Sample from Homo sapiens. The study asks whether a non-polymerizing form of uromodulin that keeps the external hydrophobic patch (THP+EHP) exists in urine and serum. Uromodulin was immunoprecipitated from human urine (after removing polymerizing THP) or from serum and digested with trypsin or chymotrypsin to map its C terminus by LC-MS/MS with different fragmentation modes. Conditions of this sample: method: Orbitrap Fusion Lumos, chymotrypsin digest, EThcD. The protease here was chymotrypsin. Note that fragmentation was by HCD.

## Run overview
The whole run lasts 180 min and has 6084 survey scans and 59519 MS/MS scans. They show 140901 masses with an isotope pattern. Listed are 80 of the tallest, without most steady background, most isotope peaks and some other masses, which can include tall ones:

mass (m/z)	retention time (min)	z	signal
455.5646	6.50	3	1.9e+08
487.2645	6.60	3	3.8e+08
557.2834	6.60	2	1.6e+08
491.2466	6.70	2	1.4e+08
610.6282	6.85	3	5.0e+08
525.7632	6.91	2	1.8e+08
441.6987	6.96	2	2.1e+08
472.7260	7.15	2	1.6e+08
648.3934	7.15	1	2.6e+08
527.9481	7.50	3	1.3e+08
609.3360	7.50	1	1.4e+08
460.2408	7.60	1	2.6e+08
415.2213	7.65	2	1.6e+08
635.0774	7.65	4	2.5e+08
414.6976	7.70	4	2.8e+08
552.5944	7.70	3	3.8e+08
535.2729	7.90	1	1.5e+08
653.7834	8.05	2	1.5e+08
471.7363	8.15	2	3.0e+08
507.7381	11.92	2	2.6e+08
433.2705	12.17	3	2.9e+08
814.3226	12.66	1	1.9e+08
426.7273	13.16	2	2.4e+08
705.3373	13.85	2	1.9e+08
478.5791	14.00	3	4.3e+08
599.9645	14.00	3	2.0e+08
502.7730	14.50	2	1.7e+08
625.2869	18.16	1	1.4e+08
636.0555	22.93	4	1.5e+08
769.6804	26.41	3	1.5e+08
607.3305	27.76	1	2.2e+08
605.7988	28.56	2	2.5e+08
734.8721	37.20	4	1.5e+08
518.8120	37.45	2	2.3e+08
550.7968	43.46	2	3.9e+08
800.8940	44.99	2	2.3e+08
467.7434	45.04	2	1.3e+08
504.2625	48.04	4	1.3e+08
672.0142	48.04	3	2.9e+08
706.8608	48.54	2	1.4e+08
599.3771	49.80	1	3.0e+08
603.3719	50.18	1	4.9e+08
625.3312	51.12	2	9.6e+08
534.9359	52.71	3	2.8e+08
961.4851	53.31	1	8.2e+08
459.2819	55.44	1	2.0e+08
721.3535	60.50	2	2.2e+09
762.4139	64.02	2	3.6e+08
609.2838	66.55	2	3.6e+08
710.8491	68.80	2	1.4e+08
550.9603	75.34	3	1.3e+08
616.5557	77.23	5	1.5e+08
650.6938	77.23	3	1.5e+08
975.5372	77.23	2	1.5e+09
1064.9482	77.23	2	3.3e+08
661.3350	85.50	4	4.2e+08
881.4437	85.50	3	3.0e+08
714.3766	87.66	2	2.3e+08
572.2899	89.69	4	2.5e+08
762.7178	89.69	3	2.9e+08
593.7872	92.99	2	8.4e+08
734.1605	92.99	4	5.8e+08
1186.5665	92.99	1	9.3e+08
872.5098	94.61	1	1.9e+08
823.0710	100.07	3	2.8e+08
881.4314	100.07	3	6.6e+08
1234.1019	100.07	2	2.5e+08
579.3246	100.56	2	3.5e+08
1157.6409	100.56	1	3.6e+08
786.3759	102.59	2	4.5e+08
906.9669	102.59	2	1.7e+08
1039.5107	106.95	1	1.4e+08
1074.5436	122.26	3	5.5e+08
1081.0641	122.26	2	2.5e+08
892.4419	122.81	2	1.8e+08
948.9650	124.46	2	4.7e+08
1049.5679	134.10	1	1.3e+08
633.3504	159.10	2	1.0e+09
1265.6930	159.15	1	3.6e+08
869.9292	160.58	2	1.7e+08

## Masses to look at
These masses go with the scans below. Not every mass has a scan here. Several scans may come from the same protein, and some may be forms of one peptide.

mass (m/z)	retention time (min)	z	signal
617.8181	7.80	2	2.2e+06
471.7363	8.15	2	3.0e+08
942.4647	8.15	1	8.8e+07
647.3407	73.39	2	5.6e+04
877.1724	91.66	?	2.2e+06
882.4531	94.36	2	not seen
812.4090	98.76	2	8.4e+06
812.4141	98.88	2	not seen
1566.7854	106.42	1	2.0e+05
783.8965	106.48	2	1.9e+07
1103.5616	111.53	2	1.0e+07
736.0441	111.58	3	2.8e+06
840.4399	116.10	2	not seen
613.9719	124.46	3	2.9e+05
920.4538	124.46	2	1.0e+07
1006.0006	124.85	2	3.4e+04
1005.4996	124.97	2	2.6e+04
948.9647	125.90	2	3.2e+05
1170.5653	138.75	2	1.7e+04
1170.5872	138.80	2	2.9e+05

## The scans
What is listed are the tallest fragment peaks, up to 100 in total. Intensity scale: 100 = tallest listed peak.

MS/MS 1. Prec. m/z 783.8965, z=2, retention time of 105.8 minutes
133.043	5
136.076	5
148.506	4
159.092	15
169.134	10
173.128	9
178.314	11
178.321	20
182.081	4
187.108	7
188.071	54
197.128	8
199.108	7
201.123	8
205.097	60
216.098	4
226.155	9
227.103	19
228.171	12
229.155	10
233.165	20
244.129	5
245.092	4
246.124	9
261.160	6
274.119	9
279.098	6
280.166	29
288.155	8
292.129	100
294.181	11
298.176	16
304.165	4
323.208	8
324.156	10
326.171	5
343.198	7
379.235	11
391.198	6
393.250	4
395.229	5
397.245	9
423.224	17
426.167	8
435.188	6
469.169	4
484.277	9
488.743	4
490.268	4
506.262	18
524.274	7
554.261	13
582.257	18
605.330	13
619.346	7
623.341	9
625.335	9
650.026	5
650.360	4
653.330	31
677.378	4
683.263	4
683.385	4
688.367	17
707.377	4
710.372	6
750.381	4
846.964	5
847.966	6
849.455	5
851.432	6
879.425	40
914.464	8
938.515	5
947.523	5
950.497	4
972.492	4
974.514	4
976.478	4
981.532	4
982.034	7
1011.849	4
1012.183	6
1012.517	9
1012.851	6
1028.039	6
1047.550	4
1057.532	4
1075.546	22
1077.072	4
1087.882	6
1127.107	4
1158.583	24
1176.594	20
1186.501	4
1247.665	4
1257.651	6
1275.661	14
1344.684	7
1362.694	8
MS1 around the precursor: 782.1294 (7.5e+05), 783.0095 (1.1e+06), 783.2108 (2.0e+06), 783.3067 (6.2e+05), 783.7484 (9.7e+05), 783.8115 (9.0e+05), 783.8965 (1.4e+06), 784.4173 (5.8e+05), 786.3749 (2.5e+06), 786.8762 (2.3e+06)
Explained peaks: y1+ +W (205.097), y2+ +S (292.129), y3+ +V (391.198), y6+ +PVT (688.367), y8+ +PE (914.464), b2+ +VK (228.171), b3+ +D (343.198), b4+ +Y (506.262), b5+ +F (653.330), b6+ +P (750.381), b7+ +E (879.425), b8+ +P (976.478), b8++ (488.743), b9+ +V (1075.546), b10+ +T (1176.594), b11+ +V (1275.661), b12+ +S (1362.694), y2-H2O+ (274.119), b3-NH3+ (326.171), b9-H2O+ (1057.532), b10-H2O+ (1158.583), b11-H2O+ (1257.651), b12-H2O+ (1344.684), a5+ (625.335), a7+ (851.432), a9+ (1047.550), a11+ (1247.665), int(PV-CO) (169.134), int(VT-CO) (173.128), int(VS) (187.108), int(PV) (197.128), int(PE-CO) (199.108), int(VT) (201.123), int(PE) (227.103), int(KD) (244.129), int(DY) (279.098), int(PVT-H2O) (280.166), int(TVS) (288.155), int(PVT) (298.176), int(PEP) (324.156), int(PVTV) (397.245), int(PEPV) (423.224), int(DYF) (426.167), int(PVTVS) (484.277), int(PEPVT) (524.274), int(KDYF) (554.261), int(PEPVTV) (623.341), Y immonium (136.076), W immonium (159.092)
Candidates, best first: {"VKDYFPEPVTVSW": "99%"}
Source protein: Immunoglobulin gamma-1 heavy chain (P0DOX5) (or a close relative)

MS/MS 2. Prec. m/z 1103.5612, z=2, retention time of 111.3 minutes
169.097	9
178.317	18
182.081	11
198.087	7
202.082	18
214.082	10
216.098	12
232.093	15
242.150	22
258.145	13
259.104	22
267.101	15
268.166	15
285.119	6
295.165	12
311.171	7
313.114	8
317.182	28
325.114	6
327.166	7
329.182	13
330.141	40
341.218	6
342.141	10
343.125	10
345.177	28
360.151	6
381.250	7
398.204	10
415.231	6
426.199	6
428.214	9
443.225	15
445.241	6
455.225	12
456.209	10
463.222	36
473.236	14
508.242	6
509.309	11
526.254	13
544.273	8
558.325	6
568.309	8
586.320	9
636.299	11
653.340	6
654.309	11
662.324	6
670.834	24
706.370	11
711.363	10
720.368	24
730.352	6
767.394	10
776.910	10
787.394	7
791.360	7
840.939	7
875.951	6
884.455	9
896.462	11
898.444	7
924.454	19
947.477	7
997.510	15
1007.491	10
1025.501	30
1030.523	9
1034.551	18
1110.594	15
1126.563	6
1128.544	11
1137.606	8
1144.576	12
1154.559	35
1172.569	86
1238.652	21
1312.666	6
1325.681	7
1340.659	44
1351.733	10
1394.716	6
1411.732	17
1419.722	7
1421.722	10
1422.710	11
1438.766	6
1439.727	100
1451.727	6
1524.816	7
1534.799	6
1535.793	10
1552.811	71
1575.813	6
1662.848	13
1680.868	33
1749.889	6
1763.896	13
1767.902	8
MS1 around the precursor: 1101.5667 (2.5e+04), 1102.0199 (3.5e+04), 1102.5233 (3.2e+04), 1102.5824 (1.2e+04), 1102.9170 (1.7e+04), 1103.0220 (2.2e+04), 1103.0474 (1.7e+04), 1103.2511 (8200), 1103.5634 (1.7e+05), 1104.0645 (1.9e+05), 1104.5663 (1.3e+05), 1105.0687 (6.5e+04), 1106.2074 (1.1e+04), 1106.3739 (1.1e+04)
Explained peaks: y1+ +Y (182.081), y2+ +L (295.165), y5+ +SSG (526.254), y6+ +Q (654.309), y7+ +L (767.394), y10+ +PAV (1034.551), y13+ +HTF (1419.722), y15+ +GV (1575.813), y16+ +S (1662.848), y17+ +T (1763.896), b2+ +NS (202.082), b3+ +G (259.104), b4+ +A (330.141), b5+ +L (443.225), b6+ +T (544.273), b9+ +SGV (787.394), b10+ +H (924.454), b11+ +T (1025.501), b12+ +F (1172.569), b14+ +PA (1340.659), b14++ (670.834), b15+ +V (1439.727), b15++ (720.368), b16+ +L (1552.811), b16++ (776.910), b17+ +Q (1680.868), b17++ (840.939), b18+ +S (1767.902), b18++ (884.455), y5-H2O+ (508.242), y6-H2O+ (636.299), b4-NH3+ (313.114), b5-NH3+ (426.199), b11-H2O+ (1007.491), b12-H2O+ (1154.559), b14-NH3++ (662.324), b15-H2O+ (1421.722), b15-NH3+ (1422.710), b15-H2O++ (711.363), b16-H2O+ (1534.799), b16-NH3+ (1535.793), b18-H2O+ (1749.889), b20-H2O++ (947.477), a5+ (415.231), a10+ (896.462), a11+ (997.510), a12+ (1144.576), a14+ (1312.666), a15+ (1411.732), a16+ (1524.816), int(PA) (169.097), int(QS-H2O) (198.087), int(SSG-H2O) (214.082), int(QS) (216.098), int(SSG) (232.093), int(LQ) (242.150), int(SGL) (258.145), int(PAV) (268.166), int(LQS-H2O) (311.171), int(LQS) (329.182), int(VLQ) (341.218), int(TSGV) (345.177), int(QSSG) (360.151), int(PAVL) (381.250), int(PAVLQ) (509.309)
Candidates, best first: {"NSGALTSGVHTFPAVLQSSGLY": "99%"}
Source protein: Immunoglobulin gamma-1 heavy chain (P0DOX5) (or a close relative)

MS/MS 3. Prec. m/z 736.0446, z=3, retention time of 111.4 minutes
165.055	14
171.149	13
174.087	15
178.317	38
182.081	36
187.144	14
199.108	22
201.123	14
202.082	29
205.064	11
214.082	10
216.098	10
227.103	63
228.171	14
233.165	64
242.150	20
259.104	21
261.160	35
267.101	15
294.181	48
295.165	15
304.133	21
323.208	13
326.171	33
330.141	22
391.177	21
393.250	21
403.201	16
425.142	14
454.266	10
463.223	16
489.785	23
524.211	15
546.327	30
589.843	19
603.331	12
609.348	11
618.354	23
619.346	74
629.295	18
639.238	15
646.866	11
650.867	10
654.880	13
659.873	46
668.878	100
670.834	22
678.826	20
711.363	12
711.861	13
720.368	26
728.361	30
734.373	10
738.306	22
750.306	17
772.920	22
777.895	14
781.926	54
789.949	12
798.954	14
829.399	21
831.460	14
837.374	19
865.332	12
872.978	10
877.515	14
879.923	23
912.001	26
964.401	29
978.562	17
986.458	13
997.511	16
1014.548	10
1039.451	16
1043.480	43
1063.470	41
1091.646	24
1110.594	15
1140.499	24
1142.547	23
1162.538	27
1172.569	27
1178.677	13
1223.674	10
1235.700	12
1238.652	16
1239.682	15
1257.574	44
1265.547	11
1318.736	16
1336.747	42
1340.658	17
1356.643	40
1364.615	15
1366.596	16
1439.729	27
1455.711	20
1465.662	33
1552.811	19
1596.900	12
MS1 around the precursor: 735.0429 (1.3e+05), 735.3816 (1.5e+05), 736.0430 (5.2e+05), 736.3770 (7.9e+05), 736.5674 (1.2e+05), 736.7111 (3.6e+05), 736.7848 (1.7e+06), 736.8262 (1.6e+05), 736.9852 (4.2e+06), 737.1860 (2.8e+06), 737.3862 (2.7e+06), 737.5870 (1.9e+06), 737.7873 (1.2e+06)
Same neutral mass as scan 2, in a different charge state and at about the same time. Recurring here: that scan's b12+, b14+, b14++, b15+, b15++, b16+, y1+ and y2+.
Explained peaks: y1+ +Y (182.081), y2+ +L (295.165), b2+ +NS (202.082), b3+ +G (259.104), b4+ +A (330.141), b12+ (1172.569), b14+ +PA (1340.658), b14++ (670.834), b15+ +V (1439.729), b15++ (720.368), b16+ +L (1552.811), b15-H2O++ (711.363), b15-NH3++ (711.861), a2+ (174.087)
Candidates, best first: {"NSGALTSGVHTFPAVLQSSGLY": "90%"}
Source protein: Immunoglobulin gamma-1 heavy chain (P0DOX5) (or a close relative)

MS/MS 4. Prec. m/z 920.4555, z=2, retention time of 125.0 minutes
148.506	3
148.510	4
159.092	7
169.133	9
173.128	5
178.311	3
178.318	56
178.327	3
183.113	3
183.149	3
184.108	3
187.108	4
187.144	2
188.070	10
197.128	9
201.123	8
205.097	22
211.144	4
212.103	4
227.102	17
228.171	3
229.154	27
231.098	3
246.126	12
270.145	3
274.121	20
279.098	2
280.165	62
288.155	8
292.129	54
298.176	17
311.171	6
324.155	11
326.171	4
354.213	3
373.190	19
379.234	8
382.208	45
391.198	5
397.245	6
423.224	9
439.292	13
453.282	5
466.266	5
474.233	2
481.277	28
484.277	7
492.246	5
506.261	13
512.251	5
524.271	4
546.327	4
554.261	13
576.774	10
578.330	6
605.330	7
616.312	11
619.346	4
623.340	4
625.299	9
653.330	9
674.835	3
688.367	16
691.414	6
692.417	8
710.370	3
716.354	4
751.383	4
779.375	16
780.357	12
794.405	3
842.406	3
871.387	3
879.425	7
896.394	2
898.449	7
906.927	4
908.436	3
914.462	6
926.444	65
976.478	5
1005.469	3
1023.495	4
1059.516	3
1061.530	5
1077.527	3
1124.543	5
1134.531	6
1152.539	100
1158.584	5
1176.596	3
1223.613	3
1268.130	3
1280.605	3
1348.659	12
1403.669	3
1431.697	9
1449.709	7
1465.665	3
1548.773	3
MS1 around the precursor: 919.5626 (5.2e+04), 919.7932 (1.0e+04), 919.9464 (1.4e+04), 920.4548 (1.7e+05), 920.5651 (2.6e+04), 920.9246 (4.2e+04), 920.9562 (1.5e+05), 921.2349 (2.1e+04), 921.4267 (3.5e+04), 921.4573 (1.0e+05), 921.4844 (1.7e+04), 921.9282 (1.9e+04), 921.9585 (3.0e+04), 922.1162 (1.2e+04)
Relative to scan 1, the neutral mass is about 273.12 Da heavier. Recurring here: scan 1's y1+, y2+, y3+, y6+ and y8+. Shifted by that mass: that scan's b3+ to 616.312 (b5+ here), b4+ to 779.375 (b6+ here), b5+ to 926.444 (b7+ here), b6+ to 1023.495 (b8+ here), b7+ to 1152.539 (b9+ here).
Explained peaks: y1+ +W (205.097), y2+ +S (292.129), y3+ +V (391.198), y4+ +T (492.246), y6+ +PV (688.367), y8+ +PE (914.462), y9+ +F (1061.530), b2+ +C[Carbamidomethyl]L (274.121), b3+ +V (373.190), b5+ +KD (616.312), b6+ +Y (779.375), b7+ +F (926.444), b8+ +P (1023.495), b8++ (512.251), b9+ +E (1152.539), b9++ (576.774), b10++ +P (625.299), b11+ +V (1348.659), b11++ (674.835), b12+ +T (1449.709), b13+ +V (1548.773), y4-H2O+ (474.233), b7-H2O+ (908.436), b9-H2O+ (1134.531), b12-H2O+ (1431.697), b12-H2O++ (716.354), a2+ (246.126), a6+ (751.383), a7+ (898.449), a9+ (1124.543), int(PV-CO) (169.133), int(VT-CO) (173.128), int(VT-H2O) (183.113), int(VS) (187.108), int(PV) (197.128), int(VT) (201.123), int(PE) (227.102), int(VK) (228.171), int(TVS-H2O) (270.145), int(DY) (279.098), int(PVT-H2O) (280.165), int(TVS) (288.155), int(PVT) (298.176), int(PEP) (324.155), int(EPV) (326.171), int(PVTV) (397.245), int(PEPV) (423.224), int(PVTVS) (484.277), int(VKDY) (506.261), int(PEPVT) (524.271), int(KDYF) (554.261), int(PEPVTV) (623.340), W immonium (159.092)
Candidates, best first: {"C[Carbamidomethyl]LVKDYFPEPVTVSW": "99%"}
Source protein: Immunoglobulin gamma-1 heavy chain (P0DOX5) (or a close relative)

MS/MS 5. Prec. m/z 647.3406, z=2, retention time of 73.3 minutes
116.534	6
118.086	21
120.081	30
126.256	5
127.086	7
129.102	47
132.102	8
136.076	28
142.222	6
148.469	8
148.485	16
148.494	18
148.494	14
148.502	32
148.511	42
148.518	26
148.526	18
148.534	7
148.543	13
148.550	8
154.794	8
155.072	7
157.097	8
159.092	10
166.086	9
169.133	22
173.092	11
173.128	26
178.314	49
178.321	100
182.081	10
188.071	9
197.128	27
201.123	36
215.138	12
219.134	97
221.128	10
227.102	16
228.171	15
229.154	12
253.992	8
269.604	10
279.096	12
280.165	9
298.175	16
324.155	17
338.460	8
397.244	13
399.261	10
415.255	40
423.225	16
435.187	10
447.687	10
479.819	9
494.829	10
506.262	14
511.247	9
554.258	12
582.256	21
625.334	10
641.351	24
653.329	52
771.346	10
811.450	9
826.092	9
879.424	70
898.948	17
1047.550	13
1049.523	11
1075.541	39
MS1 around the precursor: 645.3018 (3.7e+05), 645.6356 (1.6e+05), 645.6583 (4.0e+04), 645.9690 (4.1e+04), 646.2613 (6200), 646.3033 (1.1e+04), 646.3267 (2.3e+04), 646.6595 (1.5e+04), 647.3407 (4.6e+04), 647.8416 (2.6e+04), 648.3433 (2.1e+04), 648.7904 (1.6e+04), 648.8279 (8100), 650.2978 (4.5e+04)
Against scan 1, the neutral mass is about 273.11 Da lighter. Shared peaks include scan 1's b2+, b4+, b5+, b7+ and b9+. Shifted by that mass: scan 1's y3+ to 118.086 (y1+ here), y6+ to 415.255 (y4+ here), y8+ to 641.351 (y6+ here).
Explained peaks: y1+ +V (118.086), y2+ +T (219.134), y4+ +PV (415.255), y6+ +PE (641.351), b2+ +VK (228.171), b4+ +DY (506.262), b5+ +F (653.329), b7+ +PE (879.424), b9+ +PV (1075.541), y2-H2O+ (201.123), y4-H2O+ (397.244), a5+ (625.334), a9+ (1047.550), int(PVT-H2O) (280.165), int(PVT) (298.175), int(PEP) (324.155), int(PEPV) (423.225), int(KDYF) (554.258), F immonium (120.081), Y immonium (136.076)
Candidates, best first: {"VKDYFPEPVTV": "99%"}
Source protein: Immunoglobulin gamma-1 heavy chain (P0DOX5) (or a close relative)

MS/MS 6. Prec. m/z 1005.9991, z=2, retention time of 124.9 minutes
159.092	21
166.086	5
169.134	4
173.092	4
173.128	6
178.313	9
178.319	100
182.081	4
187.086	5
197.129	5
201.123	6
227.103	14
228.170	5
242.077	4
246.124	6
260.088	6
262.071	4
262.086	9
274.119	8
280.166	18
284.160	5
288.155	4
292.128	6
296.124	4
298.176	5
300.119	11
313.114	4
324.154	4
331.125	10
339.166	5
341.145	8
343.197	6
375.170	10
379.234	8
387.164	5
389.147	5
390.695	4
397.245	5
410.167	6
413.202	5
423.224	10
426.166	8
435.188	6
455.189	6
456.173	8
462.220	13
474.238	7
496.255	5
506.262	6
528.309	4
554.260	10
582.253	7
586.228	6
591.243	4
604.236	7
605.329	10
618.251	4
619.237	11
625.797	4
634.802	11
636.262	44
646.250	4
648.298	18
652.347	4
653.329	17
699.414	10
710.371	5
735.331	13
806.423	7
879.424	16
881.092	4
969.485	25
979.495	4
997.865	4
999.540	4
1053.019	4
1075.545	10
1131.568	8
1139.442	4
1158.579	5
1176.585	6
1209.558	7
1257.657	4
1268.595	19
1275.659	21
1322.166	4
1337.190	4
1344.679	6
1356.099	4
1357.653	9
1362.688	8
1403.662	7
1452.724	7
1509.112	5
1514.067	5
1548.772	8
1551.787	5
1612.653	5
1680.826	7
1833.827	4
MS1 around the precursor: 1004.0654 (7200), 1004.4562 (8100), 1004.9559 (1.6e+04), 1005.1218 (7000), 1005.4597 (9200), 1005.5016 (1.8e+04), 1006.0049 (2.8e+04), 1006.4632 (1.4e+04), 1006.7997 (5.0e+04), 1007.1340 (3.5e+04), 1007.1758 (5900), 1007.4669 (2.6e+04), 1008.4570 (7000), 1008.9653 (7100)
Explained peaks: y5+ (462.220), y6+ +W (648.298), y7+ +S (735.331), y11+ (1131.568), y13+ +PE (1357.653), b2+ +VK (228.170), b3+ +D (343.197), b4+ +Y (506.262), b5+ +F (653.329), b7+ +PE (879.424), b9+ +PV (1075.545), b10+ +T (1176.585), b11+ +V (1275.659), b12+ +S (1362.688), b13+ +W (1548.772), b10-H2O+ (1158.579), b11-H2O+ (1257.657), b12-H2O+ (1344.679), int(N[Deamidated]SG-H2O) (242.077), int(N[Deamidated]SG) (260.088), int(PVT-H2O) (280.166), int(TVS) (288.155), int(PVT) (298.176), int(PEP) (324.154), int(N[Deamidated]SGA) (331.125), int(SWN[Deamidated]) (389.147), int(PVTV) (397.245), int(PEPV) (423.224), int(DYF) (426.166), int(TVSW) (474.238), int(KDYF) (554.260), W immonium (159.092)
Candidates, best first: {"VKDYFPEPVTVSWN[Deamidated]SGAL with an M+1 precursor": "90%"}
Source protein: Immunoglobulin gamma-1 heavy chain (P0DOX5) (or a close relative)

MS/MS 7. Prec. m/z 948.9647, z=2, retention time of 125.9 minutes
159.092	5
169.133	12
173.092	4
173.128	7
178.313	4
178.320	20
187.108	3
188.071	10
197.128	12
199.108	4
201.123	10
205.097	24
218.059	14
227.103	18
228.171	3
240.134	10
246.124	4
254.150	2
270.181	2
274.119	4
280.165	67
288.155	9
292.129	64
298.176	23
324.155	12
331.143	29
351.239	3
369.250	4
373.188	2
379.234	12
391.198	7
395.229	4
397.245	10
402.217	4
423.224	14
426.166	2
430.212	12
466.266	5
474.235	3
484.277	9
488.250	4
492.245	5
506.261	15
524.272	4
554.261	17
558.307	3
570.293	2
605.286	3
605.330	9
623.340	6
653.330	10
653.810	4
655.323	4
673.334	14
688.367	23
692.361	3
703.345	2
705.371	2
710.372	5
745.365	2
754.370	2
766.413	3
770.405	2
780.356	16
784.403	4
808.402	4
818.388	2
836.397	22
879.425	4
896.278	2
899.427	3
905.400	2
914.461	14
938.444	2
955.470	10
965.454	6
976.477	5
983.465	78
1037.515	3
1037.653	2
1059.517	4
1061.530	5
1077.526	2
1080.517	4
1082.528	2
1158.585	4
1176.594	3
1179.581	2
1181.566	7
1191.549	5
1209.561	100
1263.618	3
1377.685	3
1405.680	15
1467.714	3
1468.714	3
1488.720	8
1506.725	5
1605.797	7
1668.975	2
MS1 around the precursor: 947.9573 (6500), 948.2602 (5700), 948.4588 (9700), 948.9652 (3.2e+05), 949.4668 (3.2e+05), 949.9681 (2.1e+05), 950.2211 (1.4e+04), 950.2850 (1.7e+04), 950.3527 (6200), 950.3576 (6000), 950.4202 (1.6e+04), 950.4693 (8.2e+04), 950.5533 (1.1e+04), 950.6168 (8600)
Against scan 4, this peptide measures about 57.02 Da heavier. Shared peaks include scan 4's y1+, y2+, y3+, y4+, y6+, y8+ and y9+. Shifted by that mass: scan 4's b2+ to 331.143 (b3+ here), b3+ to 430.212 (b4+ here), b5+ to 673.334 (b6+ here), b6+ to 836.397 (b7+ here), b7+ to 983.465 (b8+ here).
Explained peaks: y1+ +W (205.097), y2+ +S (292.129), y3+ +V (391.198), y4+ +T (492.245), y6+ +PV (688.367), y8+ +PE (914.461), y9+ +F (1061.530), y12+ +KDY (1467.714), b2+ +GC[Carbamidomethyl] (218.059), b3+ +L (331.143), b4+ +V (430.212), b5+ +K (558.307), b6+ +D (673.334), b7+ +Y (836.397), b8+ +F (983.465), b9+ +P (1080.517), b10+ +E (1209.561), b10++ (605.286), b11++ +P (653.810), b12+ +V (1405.680), b12++ (703.345), b13+ +T (1506.725), b14+ +V (1605.797), y2-H2O+ (274.119), y3-H2O+ (373.188), y4-H2O+ (474.235), b6-H2O+ (655.323), b7-H2O+ (818.388), b8-H2O+ (965.454), b10-H2O+ (1191.549), b13-H2O+ (1488.720), a4+ (402.217), a7+ (808.402), a8+ (955.470), a10+ (1181.566), a12+ (1377.685), int(PV-CO) (169.133), int(VT-CO) (173.128), int(VS) (187.108), int(PV) (197.128), int(PE-CO) (199.108), int(VT) (201.123), int(PE) (227.103), int(VK) (228.171), int(PVT-H2O) (280.165), int(TVS) (288.155), int(PVT) (298.176), int(PEP) (324.155), int(PVTV) (397.245), int(PEPV) (423.224), int(DYF) (426.166), int(PVTVS) (484.277), int(VKDY) (506.261), int(PEPVT) (524.272), int(KDYF) (554.261), int(PEPVTV) (623.340), W immonium (159.092), y12+ isotope (1468.714)
Candidates, best first: {"GC[Carbamidomethyl]LVKDYFPEPVTVSW": "99%"}
Source protein: Immunoglobulin gamma-1 heavy chain (P0DOX5) (or a close relative)

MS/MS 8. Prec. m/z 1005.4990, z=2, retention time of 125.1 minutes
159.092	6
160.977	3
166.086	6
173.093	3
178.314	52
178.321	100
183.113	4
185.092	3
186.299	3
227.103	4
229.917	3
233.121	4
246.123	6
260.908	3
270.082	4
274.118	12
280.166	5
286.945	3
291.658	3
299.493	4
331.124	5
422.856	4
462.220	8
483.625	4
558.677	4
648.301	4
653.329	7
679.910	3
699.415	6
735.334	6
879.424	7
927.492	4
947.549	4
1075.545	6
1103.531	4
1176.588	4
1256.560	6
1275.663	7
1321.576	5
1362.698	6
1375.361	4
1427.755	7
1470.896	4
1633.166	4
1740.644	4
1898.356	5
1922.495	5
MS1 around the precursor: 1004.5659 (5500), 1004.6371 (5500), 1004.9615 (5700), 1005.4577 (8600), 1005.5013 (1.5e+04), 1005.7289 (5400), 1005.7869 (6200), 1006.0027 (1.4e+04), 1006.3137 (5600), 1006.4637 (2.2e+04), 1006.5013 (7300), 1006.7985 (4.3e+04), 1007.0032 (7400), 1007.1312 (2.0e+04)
Compared with scan 1, the neutral mass is about 443.21 Da heavier. The peaks in common include scan 1's b5+, b7+, b9+, b10+, b11+ and b12+. Moved by the same mass: scan 1's y1+ to 648.301 (y6+ here), y2+ to 735.334 (y7+ here).
Explained peaks: y5+ (462.220), y6+ +W (648.301), y7+ +S (735.334), b5+ (653.329), b7+ +PE (879.424), b9+ +PV (1075.545), b10+ +T (1176.588), b11+ +V (1275.663), b12+ +S (1362.698), W immonium (159.092)
Candidates, best first: {"VKDYFPEPVTVSWN[Deamidated]SGAL": "85%"}
Source protein: Immunoglobulin gamma-1 heavy chain (P0DOX5) (or a close relative)

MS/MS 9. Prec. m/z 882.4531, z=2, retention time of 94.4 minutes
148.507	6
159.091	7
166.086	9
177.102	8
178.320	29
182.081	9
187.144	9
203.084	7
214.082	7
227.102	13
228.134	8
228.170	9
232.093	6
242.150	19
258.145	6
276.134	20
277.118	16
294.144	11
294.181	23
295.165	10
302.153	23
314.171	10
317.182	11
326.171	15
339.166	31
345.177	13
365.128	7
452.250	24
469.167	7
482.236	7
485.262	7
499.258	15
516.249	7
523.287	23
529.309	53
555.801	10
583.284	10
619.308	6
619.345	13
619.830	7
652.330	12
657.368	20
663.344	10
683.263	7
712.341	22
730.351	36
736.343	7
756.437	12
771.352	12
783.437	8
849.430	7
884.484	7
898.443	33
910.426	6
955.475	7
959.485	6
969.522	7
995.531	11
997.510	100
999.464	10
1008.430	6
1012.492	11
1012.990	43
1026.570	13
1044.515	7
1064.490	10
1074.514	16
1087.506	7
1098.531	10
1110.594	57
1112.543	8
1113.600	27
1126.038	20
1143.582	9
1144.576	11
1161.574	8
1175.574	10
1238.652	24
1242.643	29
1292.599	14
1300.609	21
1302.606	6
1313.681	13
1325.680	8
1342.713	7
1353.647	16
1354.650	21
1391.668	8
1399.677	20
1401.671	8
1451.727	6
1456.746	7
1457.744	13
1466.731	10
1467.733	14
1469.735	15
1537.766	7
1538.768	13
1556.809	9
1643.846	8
Against scan 2, this peptide measures about 442.22 Da lighter. Recurring here: that scan's y1+ and y2+. Shifted by that mass: scan 2's b9+ to 345.177 (b4+ here), b10+ to 482.236 (b5+ here), b11+ to 583.284 (b6+ here), b12+ to 730.351 (b7+ here), b14+ to 898.443 (b9+ here).
Explained peaks: y1+ +Y (182.081), y2+ +L (295.165), b4+ (345.177), b5+ +H (482.236), b6+ +T (583.284), b7+ +F (730.351), b9+ +PA (898.443), b10+ +V (997.510), b10++ (499.258), b11+ +L (1110.594), b11++ (555.801), b12+ +Q (1238.652), b12++ (619.830), b13+ +S (1325.680), b13++ (663.344), b15+ +SG (1469.735), y8-NH3+ (849.430), b7-H2O+ (712.341), b15-H2O+ (1451.727), a4+ (317.182), int(SSG-H2O) (214.082), int(SSG) (232.093), int(SGL) (258.145)
Candidates, best first: {"TSGVHTFPAVLQSSGLY": "99%"}
Source protein: Immunoglobulin gamma-1 heavy chain (P0DOX5) (or a close relative)

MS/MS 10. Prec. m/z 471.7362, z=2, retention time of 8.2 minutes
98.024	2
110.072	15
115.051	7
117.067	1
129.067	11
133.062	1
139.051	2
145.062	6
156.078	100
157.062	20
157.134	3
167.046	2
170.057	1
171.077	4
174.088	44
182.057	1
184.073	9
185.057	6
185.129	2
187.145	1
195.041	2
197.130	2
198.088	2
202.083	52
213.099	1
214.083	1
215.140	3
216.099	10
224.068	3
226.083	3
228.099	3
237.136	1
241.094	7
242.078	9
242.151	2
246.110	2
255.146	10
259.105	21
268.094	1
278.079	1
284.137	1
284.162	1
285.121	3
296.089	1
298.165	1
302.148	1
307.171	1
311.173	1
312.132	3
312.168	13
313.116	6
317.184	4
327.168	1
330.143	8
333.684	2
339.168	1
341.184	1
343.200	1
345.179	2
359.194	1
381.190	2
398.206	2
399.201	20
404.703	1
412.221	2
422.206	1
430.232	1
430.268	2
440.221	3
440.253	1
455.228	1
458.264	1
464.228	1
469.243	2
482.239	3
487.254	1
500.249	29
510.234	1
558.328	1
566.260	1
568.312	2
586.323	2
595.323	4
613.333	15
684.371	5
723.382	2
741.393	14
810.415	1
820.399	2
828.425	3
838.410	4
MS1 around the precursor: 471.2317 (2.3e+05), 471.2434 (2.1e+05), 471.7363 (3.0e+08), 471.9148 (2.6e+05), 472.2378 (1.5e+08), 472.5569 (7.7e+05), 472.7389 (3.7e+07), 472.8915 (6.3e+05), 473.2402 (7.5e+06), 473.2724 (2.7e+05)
Against scan 2, this peptide measures about 1263.65 Da lighter. Shared peaks include that scan's b2+, b3+ and b4+. Moved by the same mass: scan 2's y13+ to 156.078 (y1+ here), y15+ to 312.168 (y3+ here), y16+ to 399.201 (y4+ here), y17+ to 500.249 (y5+ here).
Explained peaks: y1+ +H (156.078), y2+ +V (255.146), y3+ +G (312.168), y4+ +S (399.201), y5+ +T (500.249), y6+ +L (613.333), y6++ (307.171), y7+ +A (684.371), y8+ +G (741.393), y9+ +S (828.425), b2+ +NS (202.083), b3+ +G (259.105), b4+ +A (330.143), y2-H2O+ (237.136), y4-H2O+ (381.190), y5-H2O+ (482.239), y6-H2O+ (595.323), y6-H2O++ (298.165), y7-H2O++ (333.684), y8-H2O+ (723.382), y9-H2O+ (810.415), b2-H2O+ (184.073), b2-NH3+ (185.057), b3-H2O+ (241.094), b3-NH3+ (242.078), b4-H2O+ (312.132), b4-NH3+ (313.116), a2+ (174.088), a4+ (302.148), int(SG-CO) (117.067), int(GA) (129.067), int(SG) (145.062), int(AL-CO) (157.134), int(AL) (185.129), int(LT-CO) (187.145), int(LT-H2O) (197.130), int(SGA-H2O) (198.088), int(LT) (215.140), int(SGA) (216.099), int(TSG-H2O) (228.099), int(GAL) (242.151), int(TSG) (246.110), int(GALT) (343.200), int(TSGV) (345.179), int(LTSG) (359.194), H immonium (110.072)
Candidates, best first: {"NSGALTSGVH": "99%"}
Source protein: Immunoglobulin gamma-1 heavy chain (P0DOX5) (or a close relative)

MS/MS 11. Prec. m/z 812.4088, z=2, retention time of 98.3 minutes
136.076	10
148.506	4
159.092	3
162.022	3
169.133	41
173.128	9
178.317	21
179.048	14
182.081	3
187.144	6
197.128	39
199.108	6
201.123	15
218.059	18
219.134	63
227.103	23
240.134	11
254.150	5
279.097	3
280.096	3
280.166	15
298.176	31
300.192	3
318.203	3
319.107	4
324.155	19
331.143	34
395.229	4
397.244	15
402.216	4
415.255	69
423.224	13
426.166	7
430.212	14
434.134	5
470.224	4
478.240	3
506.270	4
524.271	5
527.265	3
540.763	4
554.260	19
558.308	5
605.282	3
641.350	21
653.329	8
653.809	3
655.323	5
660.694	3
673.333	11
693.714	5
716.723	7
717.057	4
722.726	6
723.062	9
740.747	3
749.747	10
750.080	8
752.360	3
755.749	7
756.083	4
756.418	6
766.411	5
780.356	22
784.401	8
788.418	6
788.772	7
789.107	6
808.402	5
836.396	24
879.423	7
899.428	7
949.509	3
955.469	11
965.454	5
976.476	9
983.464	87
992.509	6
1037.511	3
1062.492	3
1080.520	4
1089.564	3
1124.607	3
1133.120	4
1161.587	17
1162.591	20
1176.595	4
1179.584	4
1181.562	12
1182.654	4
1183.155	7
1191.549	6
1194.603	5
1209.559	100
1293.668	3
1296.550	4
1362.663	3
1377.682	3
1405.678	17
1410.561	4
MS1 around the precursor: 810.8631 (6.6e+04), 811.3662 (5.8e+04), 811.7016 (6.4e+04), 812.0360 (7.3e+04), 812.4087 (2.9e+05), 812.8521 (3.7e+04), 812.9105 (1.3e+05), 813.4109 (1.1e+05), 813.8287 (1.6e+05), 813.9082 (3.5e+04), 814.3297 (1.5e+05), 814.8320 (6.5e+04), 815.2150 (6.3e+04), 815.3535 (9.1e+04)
Relative to scan 7, this peptide measures about 273.11 Da lighter. Recurring here: that scan's b6+, b7+, b8+, b9+, b10+, b10++, b11++ and b12+. Shifted by that mass: scan 7's y4+ to 219.134 (y2+ here), y6+ to 415.255 (y4+ here), y8+ to 641.350 (y6+ here), y9+ to 788.418 (y7+ here), y12+ to 1194.603 (y10+ here).
Explained peaks: y2+ +TV (219.134), y3+ +V (318.203), y4+ +P (415.255), y6+ +PE (641.350), y7+ +F (788.418), y10+ +KDY (1194.603), y11+ +V (1293.668), b2+ +GC[Carbamidomethyl] (218.059), b3+ +L (331.143), b4+ +V (430.212), b5+ +K (558.308), b6+ +D (673.333), b7+ +Y (836.396), b8+ +F (983.464), b9+ +P (1080.520), b9++ (540.763), b10+ +E (1209.559), b10++ (605.282), b11++ +P (653.809), b12+ +V (1405.678), y2-H2O+ (201.123), y3-H2O+ (300.192), y4-H2O+ (397.244), y10-H2O+ (1176.595), b6-H2O+ (655.323), b8-H2O+ (965.454), b10-H2O+ (1191.549), a4+ (402.216), a7+ (808.402), a8+ (955.469), a10+ (1181.562), a12+ (1377.682), int(PV-CO) (169.133), int(PV) (197.128), int(PE-CO) (199.108), int(PE) (227.103), int(DY) (279.097), int(PVT-H2O) (280.166), int(PVT) (298.176), int(PEP) (324.155), int(PEPV) (423.224), int(DYF) (426.166), int(PEPVT) (524.271), int(KDYF) (554.260), Y immonium (136.076)
Candidates, best first: {"GC[Carbamidomethyl]LVKDYFPEPVTV": "99%"}
Source protein: Immunoglobulin gamma-1 heavy chain (P0DOX5) (or a close relative)

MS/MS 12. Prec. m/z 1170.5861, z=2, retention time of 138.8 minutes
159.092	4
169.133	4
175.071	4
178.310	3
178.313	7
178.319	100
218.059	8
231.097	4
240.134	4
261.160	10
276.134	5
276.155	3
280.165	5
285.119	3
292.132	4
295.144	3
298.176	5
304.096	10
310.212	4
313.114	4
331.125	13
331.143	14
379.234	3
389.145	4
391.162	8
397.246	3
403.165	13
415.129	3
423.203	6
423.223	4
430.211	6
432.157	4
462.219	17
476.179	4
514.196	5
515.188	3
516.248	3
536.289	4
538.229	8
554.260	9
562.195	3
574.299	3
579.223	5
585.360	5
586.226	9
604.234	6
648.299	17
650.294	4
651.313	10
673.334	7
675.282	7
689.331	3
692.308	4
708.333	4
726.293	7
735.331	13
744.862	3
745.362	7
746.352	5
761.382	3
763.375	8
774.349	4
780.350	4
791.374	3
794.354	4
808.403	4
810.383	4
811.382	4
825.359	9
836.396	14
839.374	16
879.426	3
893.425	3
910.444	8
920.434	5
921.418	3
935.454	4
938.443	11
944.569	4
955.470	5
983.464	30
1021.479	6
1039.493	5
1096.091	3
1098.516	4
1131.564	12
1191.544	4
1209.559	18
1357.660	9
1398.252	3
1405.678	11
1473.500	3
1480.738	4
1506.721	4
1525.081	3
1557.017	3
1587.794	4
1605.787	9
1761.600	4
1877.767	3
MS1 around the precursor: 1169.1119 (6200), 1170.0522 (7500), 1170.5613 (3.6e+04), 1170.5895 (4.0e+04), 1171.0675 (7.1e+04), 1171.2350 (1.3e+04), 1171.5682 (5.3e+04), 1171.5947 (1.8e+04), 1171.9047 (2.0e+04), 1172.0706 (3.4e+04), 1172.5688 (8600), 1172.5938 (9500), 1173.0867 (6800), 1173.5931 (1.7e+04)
Relative to scan 8, this peptide measures about 330.17 Da heavier. Shared peaks include that scan's y5+, y6+ and y7+.
Explained peaks: y5+ (462.219), y6+ +W (648.299), y7+ +S (735.331), y9+ +TV (935.454), y11+ +PV (1131.564), y13+ +PE (1357.660), b2+ +GC[Carbamidomethyl] (218.059), b3+ +L (331.143), b4+ +V (430.211), b6+ +KD (673.334), b7+ +Y (836.396), b8+ +F (983.464), b10+ +PE (1209.559), b12+ +PV (1405.678), b13+ +T (1506.721), b14+ +V (1605.787), b10-H2O+ (1191.544), b13-H2O++ (744.862), b14-H2O+ (1587.794), a7+ (808.403), a8+ (955.470), int(PVT-H2O) (280.165), int(PVT) (298.176), int(N[Deamidated]SGA) (331.125), int(SWN[Deamidated]) (389.145), int(PVTV) (397.246), int(PEPV) (423.223), int(SWN[Deamidated]S) (476.179), int(KDYF) (554.260), W immonium (159.092)
Candidates, best first: {"GC[Carbamidomethyl]LVKDYFPEPVTVSWN[Deamidated]SGAL": "90%"}
Source protein: Immunoglobulin gamma-1 heavy chain (P0DOX5) (or a close relative)

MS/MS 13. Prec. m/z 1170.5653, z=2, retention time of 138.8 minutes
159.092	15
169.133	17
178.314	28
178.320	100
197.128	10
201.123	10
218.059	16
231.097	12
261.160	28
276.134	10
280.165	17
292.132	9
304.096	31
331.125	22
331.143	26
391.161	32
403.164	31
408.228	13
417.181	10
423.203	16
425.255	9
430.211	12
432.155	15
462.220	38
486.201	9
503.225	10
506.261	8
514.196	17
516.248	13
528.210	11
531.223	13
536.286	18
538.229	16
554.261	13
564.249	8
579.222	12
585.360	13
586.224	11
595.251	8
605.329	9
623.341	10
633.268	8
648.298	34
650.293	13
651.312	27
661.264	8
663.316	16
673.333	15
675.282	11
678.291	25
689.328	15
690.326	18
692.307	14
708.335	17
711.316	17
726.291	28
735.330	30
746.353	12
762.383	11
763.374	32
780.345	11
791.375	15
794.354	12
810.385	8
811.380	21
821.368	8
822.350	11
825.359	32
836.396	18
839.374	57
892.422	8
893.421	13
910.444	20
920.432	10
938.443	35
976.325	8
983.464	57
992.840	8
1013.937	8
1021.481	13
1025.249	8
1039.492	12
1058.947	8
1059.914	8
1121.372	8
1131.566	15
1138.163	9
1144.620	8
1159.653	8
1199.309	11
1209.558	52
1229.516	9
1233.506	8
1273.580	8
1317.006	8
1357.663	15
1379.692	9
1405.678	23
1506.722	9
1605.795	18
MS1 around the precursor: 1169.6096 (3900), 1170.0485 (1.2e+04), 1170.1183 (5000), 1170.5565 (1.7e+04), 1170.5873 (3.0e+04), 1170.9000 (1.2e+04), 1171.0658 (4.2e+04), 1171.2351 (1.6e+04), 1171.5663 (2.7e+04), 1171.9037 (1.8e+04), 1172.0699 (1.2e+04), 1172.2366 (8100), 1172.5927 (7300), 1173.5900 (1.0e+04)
Same precursor as scan 12 and at about the same time. Shared peaks include scan 12's b12+, b13+, b14+, y5+, y6+, y7+, y11+ and y13+.
Explained peaks: y5+ (462.220), y6+ +W (648.298), y7+ +S (735.330), y11+ (1131.566), y13+ +PE (1357.663), b2+ +GC[Carbamidomethyl] (218.059), b3+ +L (331.143), b4+ +V (430.211), b6+ +KD (673.333), b7+ +Y (836.396), b8+ +F (983.464), b10+ +PE (1209.558), b12+ +PV (1405.678), b13+ +T (1506.722), b14+ +V (1605.795), int(N[Deamidated]SGA) (331.125), int(VKDY) (506.261), int(KDYF) (554.261), int(PEPVTV) (623.341), W immonium (159.092)
Candidates, best first: {"GC[Carbamidomethyl]LVKDYFPEPVTVSWN[Deamidated]SGAL": "90%"}
Source protein: Immunoglobulin gamma-1 heavy chain (P0DOX5) (or a close relative)

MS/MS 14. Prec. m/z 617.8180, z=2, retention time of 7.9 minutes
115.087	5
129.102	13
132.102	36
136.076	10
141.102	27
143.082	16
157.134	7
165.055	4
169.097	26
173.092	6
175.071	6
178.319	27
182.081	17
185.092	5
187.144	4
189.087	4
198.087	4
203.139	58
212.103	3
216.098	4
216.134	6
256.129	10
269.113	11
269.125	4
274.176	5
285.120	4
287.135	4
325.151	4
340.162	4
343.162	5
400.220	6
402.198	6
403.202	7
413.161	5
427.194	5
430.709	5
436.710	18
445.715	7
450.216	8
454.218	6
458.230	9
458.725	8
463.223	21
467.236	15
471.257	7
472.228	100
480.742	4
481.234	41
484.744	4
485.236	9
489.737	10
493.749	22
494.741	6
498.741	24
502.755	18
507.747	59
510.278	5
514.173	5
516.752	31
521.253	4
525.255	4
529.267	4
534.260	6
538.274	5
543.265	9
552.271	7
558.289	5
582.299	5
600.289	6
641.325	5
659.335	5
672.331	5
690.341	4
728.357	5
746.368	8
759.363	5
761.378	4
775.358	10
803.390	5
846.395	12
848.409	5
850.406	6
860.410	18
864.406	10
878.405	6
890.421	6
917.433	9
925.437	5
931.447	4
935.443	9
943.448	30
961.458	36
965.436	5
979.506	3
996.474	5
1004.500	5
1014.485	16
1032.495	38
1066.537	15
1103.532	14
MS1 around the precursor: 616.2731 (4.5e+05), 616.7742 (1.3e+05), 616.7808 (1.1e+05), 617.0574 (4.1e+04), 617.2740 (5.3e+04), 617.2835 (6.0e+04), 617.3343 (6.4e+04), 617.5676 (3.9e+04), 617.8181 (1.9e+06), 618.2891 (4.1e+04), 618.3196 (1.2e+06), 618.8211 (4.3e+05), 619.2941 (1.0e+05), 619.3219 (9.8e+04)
Explained peaks: y1+ +L (132.102), y2+ +A (203.139), y3+ +A (274.176), y11+ (979.506), y12+ +S (1066.537), y13++ +P (582.299), b2+ +AP (169.097), b3+ +S (256.129), b4+ +S (343.162), b5+ +K (471.257), b6+ +S (558.289), b7+ +T (659.335), b8+ +S (746.368), b9+ +G (803.390), b9++ (402.198), b10+ +G (860.410), b10++ (430.709), b11+ +T (961.458), b11++ (481.234), b12+ +A (1032.495), b12++ (516.752), b13+ +A (1103.532), b13++ (552.271), y12-NH3++ (525.255), b4-H2O+ (325.151), b7-H2O+ (641.325), b8-H2O+ (728.357), b11-H2O+ (943.448), b11-H2O++ (472.228), b12-H2O+ (1014.485), b12-H2O++ (507.747), b13-H2O++ (543.265), a2+ (141.102), a12+ (1004.500), int(AA-CO) (115.087), int(AA) (143.082), int(TA) (173.092), int(SS) (175.071), int(PS) (185.092), int(ST) (189.087), int(GGT-H2O) (198.087), int(GGT) (216.098), int(SK) (216.134), int(GGTA) (287.135), int(PSSK) (400.220)
Candidates, best first: {"APSSKSTSGGTAAL": "99%"}
Source protein: Immunoglobulin gamma-1 heavy chain (P0DOX5) (or a close relative)

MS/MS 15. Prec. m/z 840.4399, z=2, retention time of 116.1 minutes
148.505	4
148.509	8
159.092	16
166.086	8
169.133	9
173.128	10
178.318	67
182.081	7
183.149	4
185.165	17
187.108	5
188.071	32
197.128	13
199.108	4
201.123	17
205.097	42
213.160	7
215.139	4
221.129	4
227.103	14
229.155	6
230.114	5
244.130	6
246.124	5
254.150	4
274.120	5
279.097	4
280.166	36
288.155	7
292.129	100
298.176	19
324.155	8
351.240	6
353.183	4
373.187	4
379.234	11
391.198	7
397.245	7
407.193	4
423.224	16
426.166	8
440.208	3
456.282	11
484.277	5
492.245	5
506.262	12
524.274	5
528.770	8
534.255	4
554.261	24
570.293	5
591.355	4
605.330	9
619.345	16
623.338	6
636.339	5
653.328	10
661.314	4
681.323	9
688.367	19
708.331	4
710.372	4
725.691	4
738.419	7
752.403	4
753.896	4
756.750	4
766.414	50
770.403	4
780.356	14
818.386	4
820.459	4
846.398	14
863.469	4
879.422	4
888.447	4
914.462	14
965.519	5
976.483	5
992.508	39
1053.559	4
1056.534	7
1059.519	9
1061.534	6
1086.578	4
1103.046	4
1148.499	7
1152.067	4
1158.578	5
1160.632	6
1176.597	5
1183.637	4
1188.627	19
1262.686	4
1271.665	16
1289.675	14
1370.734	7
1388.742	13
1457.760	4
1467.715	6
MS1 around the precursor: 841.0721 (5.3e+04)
Relative to scan 1, the neutral mass is about 113.09 Da heavier. Shared peaks include scan 1's y1+, y2+, y3+, y6+ and y8+. Moved by the same mass: that scan's b3+ to 456.282 (b4+ here), b4+ to 619.345 (b5+ here), b5+ to 766.414 (b6+ here), b6+ to 863.469 (b7+ here), b7+ to 992.508 (b8+ here).
Explained peaks: y1+ +W (205.097), y2+ +S (292.129), y3+ +V (391.198), y4+ +T (492.245), y6+ +PV (688.367), y8+ +PE (914.462), y9+ +F (1061.534), y12+ +KDY (1467.715), b2+ +LV (213.160), b4+ +KD (456.282), b5+ +Y (619.345), b6+ +F (766.414), b7+ +P (863.469), b8+ +E (992.508), b10+ +PV (1188.627), b11+ +T (1289.675), b12+ +V (1388.742), y2-H2O+ (274.120), y3-H2O+ (373.187), b11-H2O+ (1271.665), b11-H2O++ (636.339), b12-H2O+ (1370.734), b13-H2O+ (1457.760), a2+ (185.165), a5+ (591.355), a6+ (738.419), a10+ (1160.632), int(PV-CO) (169.133), int(VT-CO) (173.128), int(VS) (187.108), int(PV) (197.128), int(PE-CO) (199.108), int(VT) (201.123), int(PE) (227.103), int(KD) (244.130), int(DY) (279.097), int(PVT-H2O) (280.166), int(TVS) (288.155), int(PVT) (298.176), int(PEP) (324.155), int(PVTV) (397.245), int(KDY) (407.193), int(PEPV) (423.224), int(DYF) (426.166), int(PVTVS) (484.277), int(VKDY) (506.262), int(PEPVT) (524.274), int(KDYF) (554.261), int(PEPVTV) (623.338), W immonium (159.092)
Candidates, best first: {"LVKDYFPEPVTVSW": "99%"}
Source protein: Immunoglobulin gamma-1 heavy chain (P0DOX5) (or a close relative)

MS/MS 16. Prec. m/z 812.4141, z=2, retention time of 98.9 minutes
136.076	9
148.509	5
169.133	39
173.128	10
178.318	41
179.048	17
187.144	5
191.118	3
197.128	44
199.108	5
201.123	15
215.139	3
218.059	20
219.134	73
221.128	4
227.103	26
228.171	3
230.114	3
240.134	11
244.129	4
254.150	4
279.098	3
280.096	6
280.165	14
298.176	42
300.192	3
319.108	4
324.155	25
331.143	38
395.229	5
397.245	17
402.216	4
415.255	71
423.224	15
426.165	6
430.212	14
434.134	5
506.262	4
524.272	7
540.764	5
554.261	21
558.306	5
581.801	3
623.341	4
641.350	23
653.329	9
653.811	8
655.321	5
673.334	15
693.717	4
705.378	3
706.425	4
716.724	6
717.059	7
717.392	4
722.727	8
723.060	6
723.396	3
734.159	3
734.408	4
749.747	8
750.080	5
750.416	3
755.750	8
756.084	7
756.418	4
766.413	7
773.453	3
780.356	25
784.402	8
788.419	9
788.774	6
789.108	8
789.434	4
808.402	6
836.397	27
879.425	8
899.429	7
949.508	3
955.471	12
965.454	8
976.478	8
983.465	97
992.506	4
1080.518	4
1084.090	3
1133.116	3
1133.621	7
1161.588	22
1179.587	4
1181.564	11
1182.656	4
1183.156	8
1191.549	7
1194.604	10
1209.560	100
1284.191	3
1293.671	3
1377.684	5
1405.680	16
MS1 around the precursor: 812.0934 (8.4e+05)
Same precursor as scan 11. Recurring here: scan 11's b11++, b12+, y2+, y4+, y6+, y7+, y10+ and y11+.
Explained peaks: y2+ +TV (219.134), y4+ +PV (415.255), y6+ +PE (641.350), y7+ +F (788.419), y10+ +KDY (1194.604), y11+ +V (1293.671), b2+ +GC[Carbamidomethyl] (218.059), b3+ +L (331.143), b4+ +V (430.212), b5+ +K (558.306), b6+ +D (673.334), b7+ +Y (836.397), b8+ +F (983.465), b9+ +P (1080.518), b9++ (540.764), b10+ +E (1209.560), b11++ +P (653.811), b12+ +V (1405.680), y2-H2O+ (201.123), y3-H2O+ (300.192), y4-H2O+ (397.245), y6-H2O+ (623.341), b6-H2O+ (655.321), b8-H2O+ (965.454), b10-H2O+ (1191.549), a4+ (402.216), a7+ (808.402), a8+ (955.471), a10+ (1181.564), a12+ (1377.684), int(PV-CO) (169.133), int(PV) (197.128), int(PE-CO) (199.108), int(PE) (227.103), int(VK) (228.171), int(KD) (244.129), int(DY) (279.098), int(PVT-H2O) (280.165), int(PVT) (298.176), int(PEP) (324.155), int(PEPV) (423.224), int(DYF) (426.165), int(VKDY) (506.262), int(PEPVT) (524.272), int(KDYF) (554.261), Y immonium (136.076)
Candidates, best first: {"GC[Carbamidomethyl]LVKDYFPEPVTV": "90%"}
Source protein: Immunoglobulin gamma-1 heavy chain (P0DOX5) (or a close relative)

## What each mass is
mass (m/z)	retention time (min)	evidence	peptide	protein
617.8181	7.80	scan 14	APSSKSTSGGTAAL	Immunoglobulin gamma-1 heavy chain (P0DOX5) (or a close relative)
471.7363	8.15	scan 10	NSGALTSGVH	Immunoglobulin gamma-1 heavy chain (P0DOX5) (or a close relative)
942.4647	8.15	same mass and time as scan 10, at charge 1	NSGALTSGVH	Immunoglobulin gamma-1 heavy chain (P0DOX5) (or a close relative)
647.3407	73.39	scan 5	VKDYFPEPVTV	Immunoglobulin gamma-1 heavy chain (P0DOX5) (or a close relative)
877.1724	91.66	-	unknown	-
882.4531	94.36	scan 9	TSGVHTFPAVLQSSGLY	Immunoglobulin gamma-1 heavy chain (P0DOX5) (or a close relative)
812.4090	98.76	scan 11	GC[Carbamidomethyl]LVKDYFPEPVTV	Immunoglobulin gamma-1 heavy chain (P0DOX5) (or a close relative)
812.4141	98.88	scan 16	GC[Carbamidomethyl]LVKDYFPEPVTV	Immunoglobulin gamma-1 heavy chain (P0DOX5) (or a close relative)
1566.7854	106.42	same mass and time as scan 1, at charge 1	VKDYFPEPVTVSW	Immunoglobulin gamma-1 heavy chain (P0DOX5) (or a close relative)
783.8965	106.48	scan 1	VKDYFPEPVTVSW	Immunoglobulin gamma-1 heavy chain (P0DOX5) (or a close relative)
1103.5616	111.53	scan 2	NSGALTSGVHTFPAVLQSSGLY	Immunoglobulin gamma-1 heavy chain (P0DOX5) (or a close relative)
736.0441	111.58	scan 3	NSGALTSGVHTFPAVLQSSGLY	Immunoglobulin gamma-1 heavy chain (P0DOX5) (or a close relative)
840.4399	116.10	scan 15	LVKDYFPEPVTVSW	Immunoglobulin gamma-1 heavy chain (P0DOX5) (or a close relative)
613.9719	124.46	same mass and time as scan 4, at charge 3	C[Carbamidomethyl]LVKDYFPEPVTVSW	Immunoglobulin gamma-1 heavy chain (P0DOX5) (or a close relative)
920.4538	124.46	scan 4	C[Carbamidomethyl]LVKDYFPEPVTVSW	Immunoglobulin gamma-1 heavy chain (P0DOX5) (or a close relative)
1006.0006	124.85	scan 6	VKDYFPEPVTVSWN[Deamidated]SGAL with an M+1 precursor	Immunoglobulin gamma-1 heavy chain (P0DOX5) (or a close relative)
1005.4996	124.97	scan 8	VKDYFPEPVTVSWN[Deamidated]SGAL	Immunoglobulin gamma-1 heavy chain (P0DOX5) (or a close relative)
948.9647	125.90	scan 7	GC[Carbamidomethyl]LVKDYFPEPVTVSW	Immunoglobulin gamma-1 heavy chain (P0DOX5) (or a close relative)
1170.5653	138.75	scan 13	GC[Carbamidomethyl]LVKDYFPEPVTVSWN[Deamidated]SGAL	Immunoglobulin gamma-1 heavy chain (P0DOX5) (or a close relative)
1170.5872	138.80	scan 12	GC[Carbamidomethyl]LVKDYFPEPVTVSWN[Deamidated]SGAL	Immunoglobulin gamma-1 heavy chain (P0DOX5) (or a close relative)

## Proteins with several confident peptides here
- Scans 1, 2, 3, 4, 5, 6, 7, 8, 9, 10, 11, 12, 13, 14, 15 and 16: 12 peptides of Immunoglobulin gamma-1 heavy chain (P0DOX5). These scans cover residues 131-182 of its 449 residues. Each could also come from a close relative.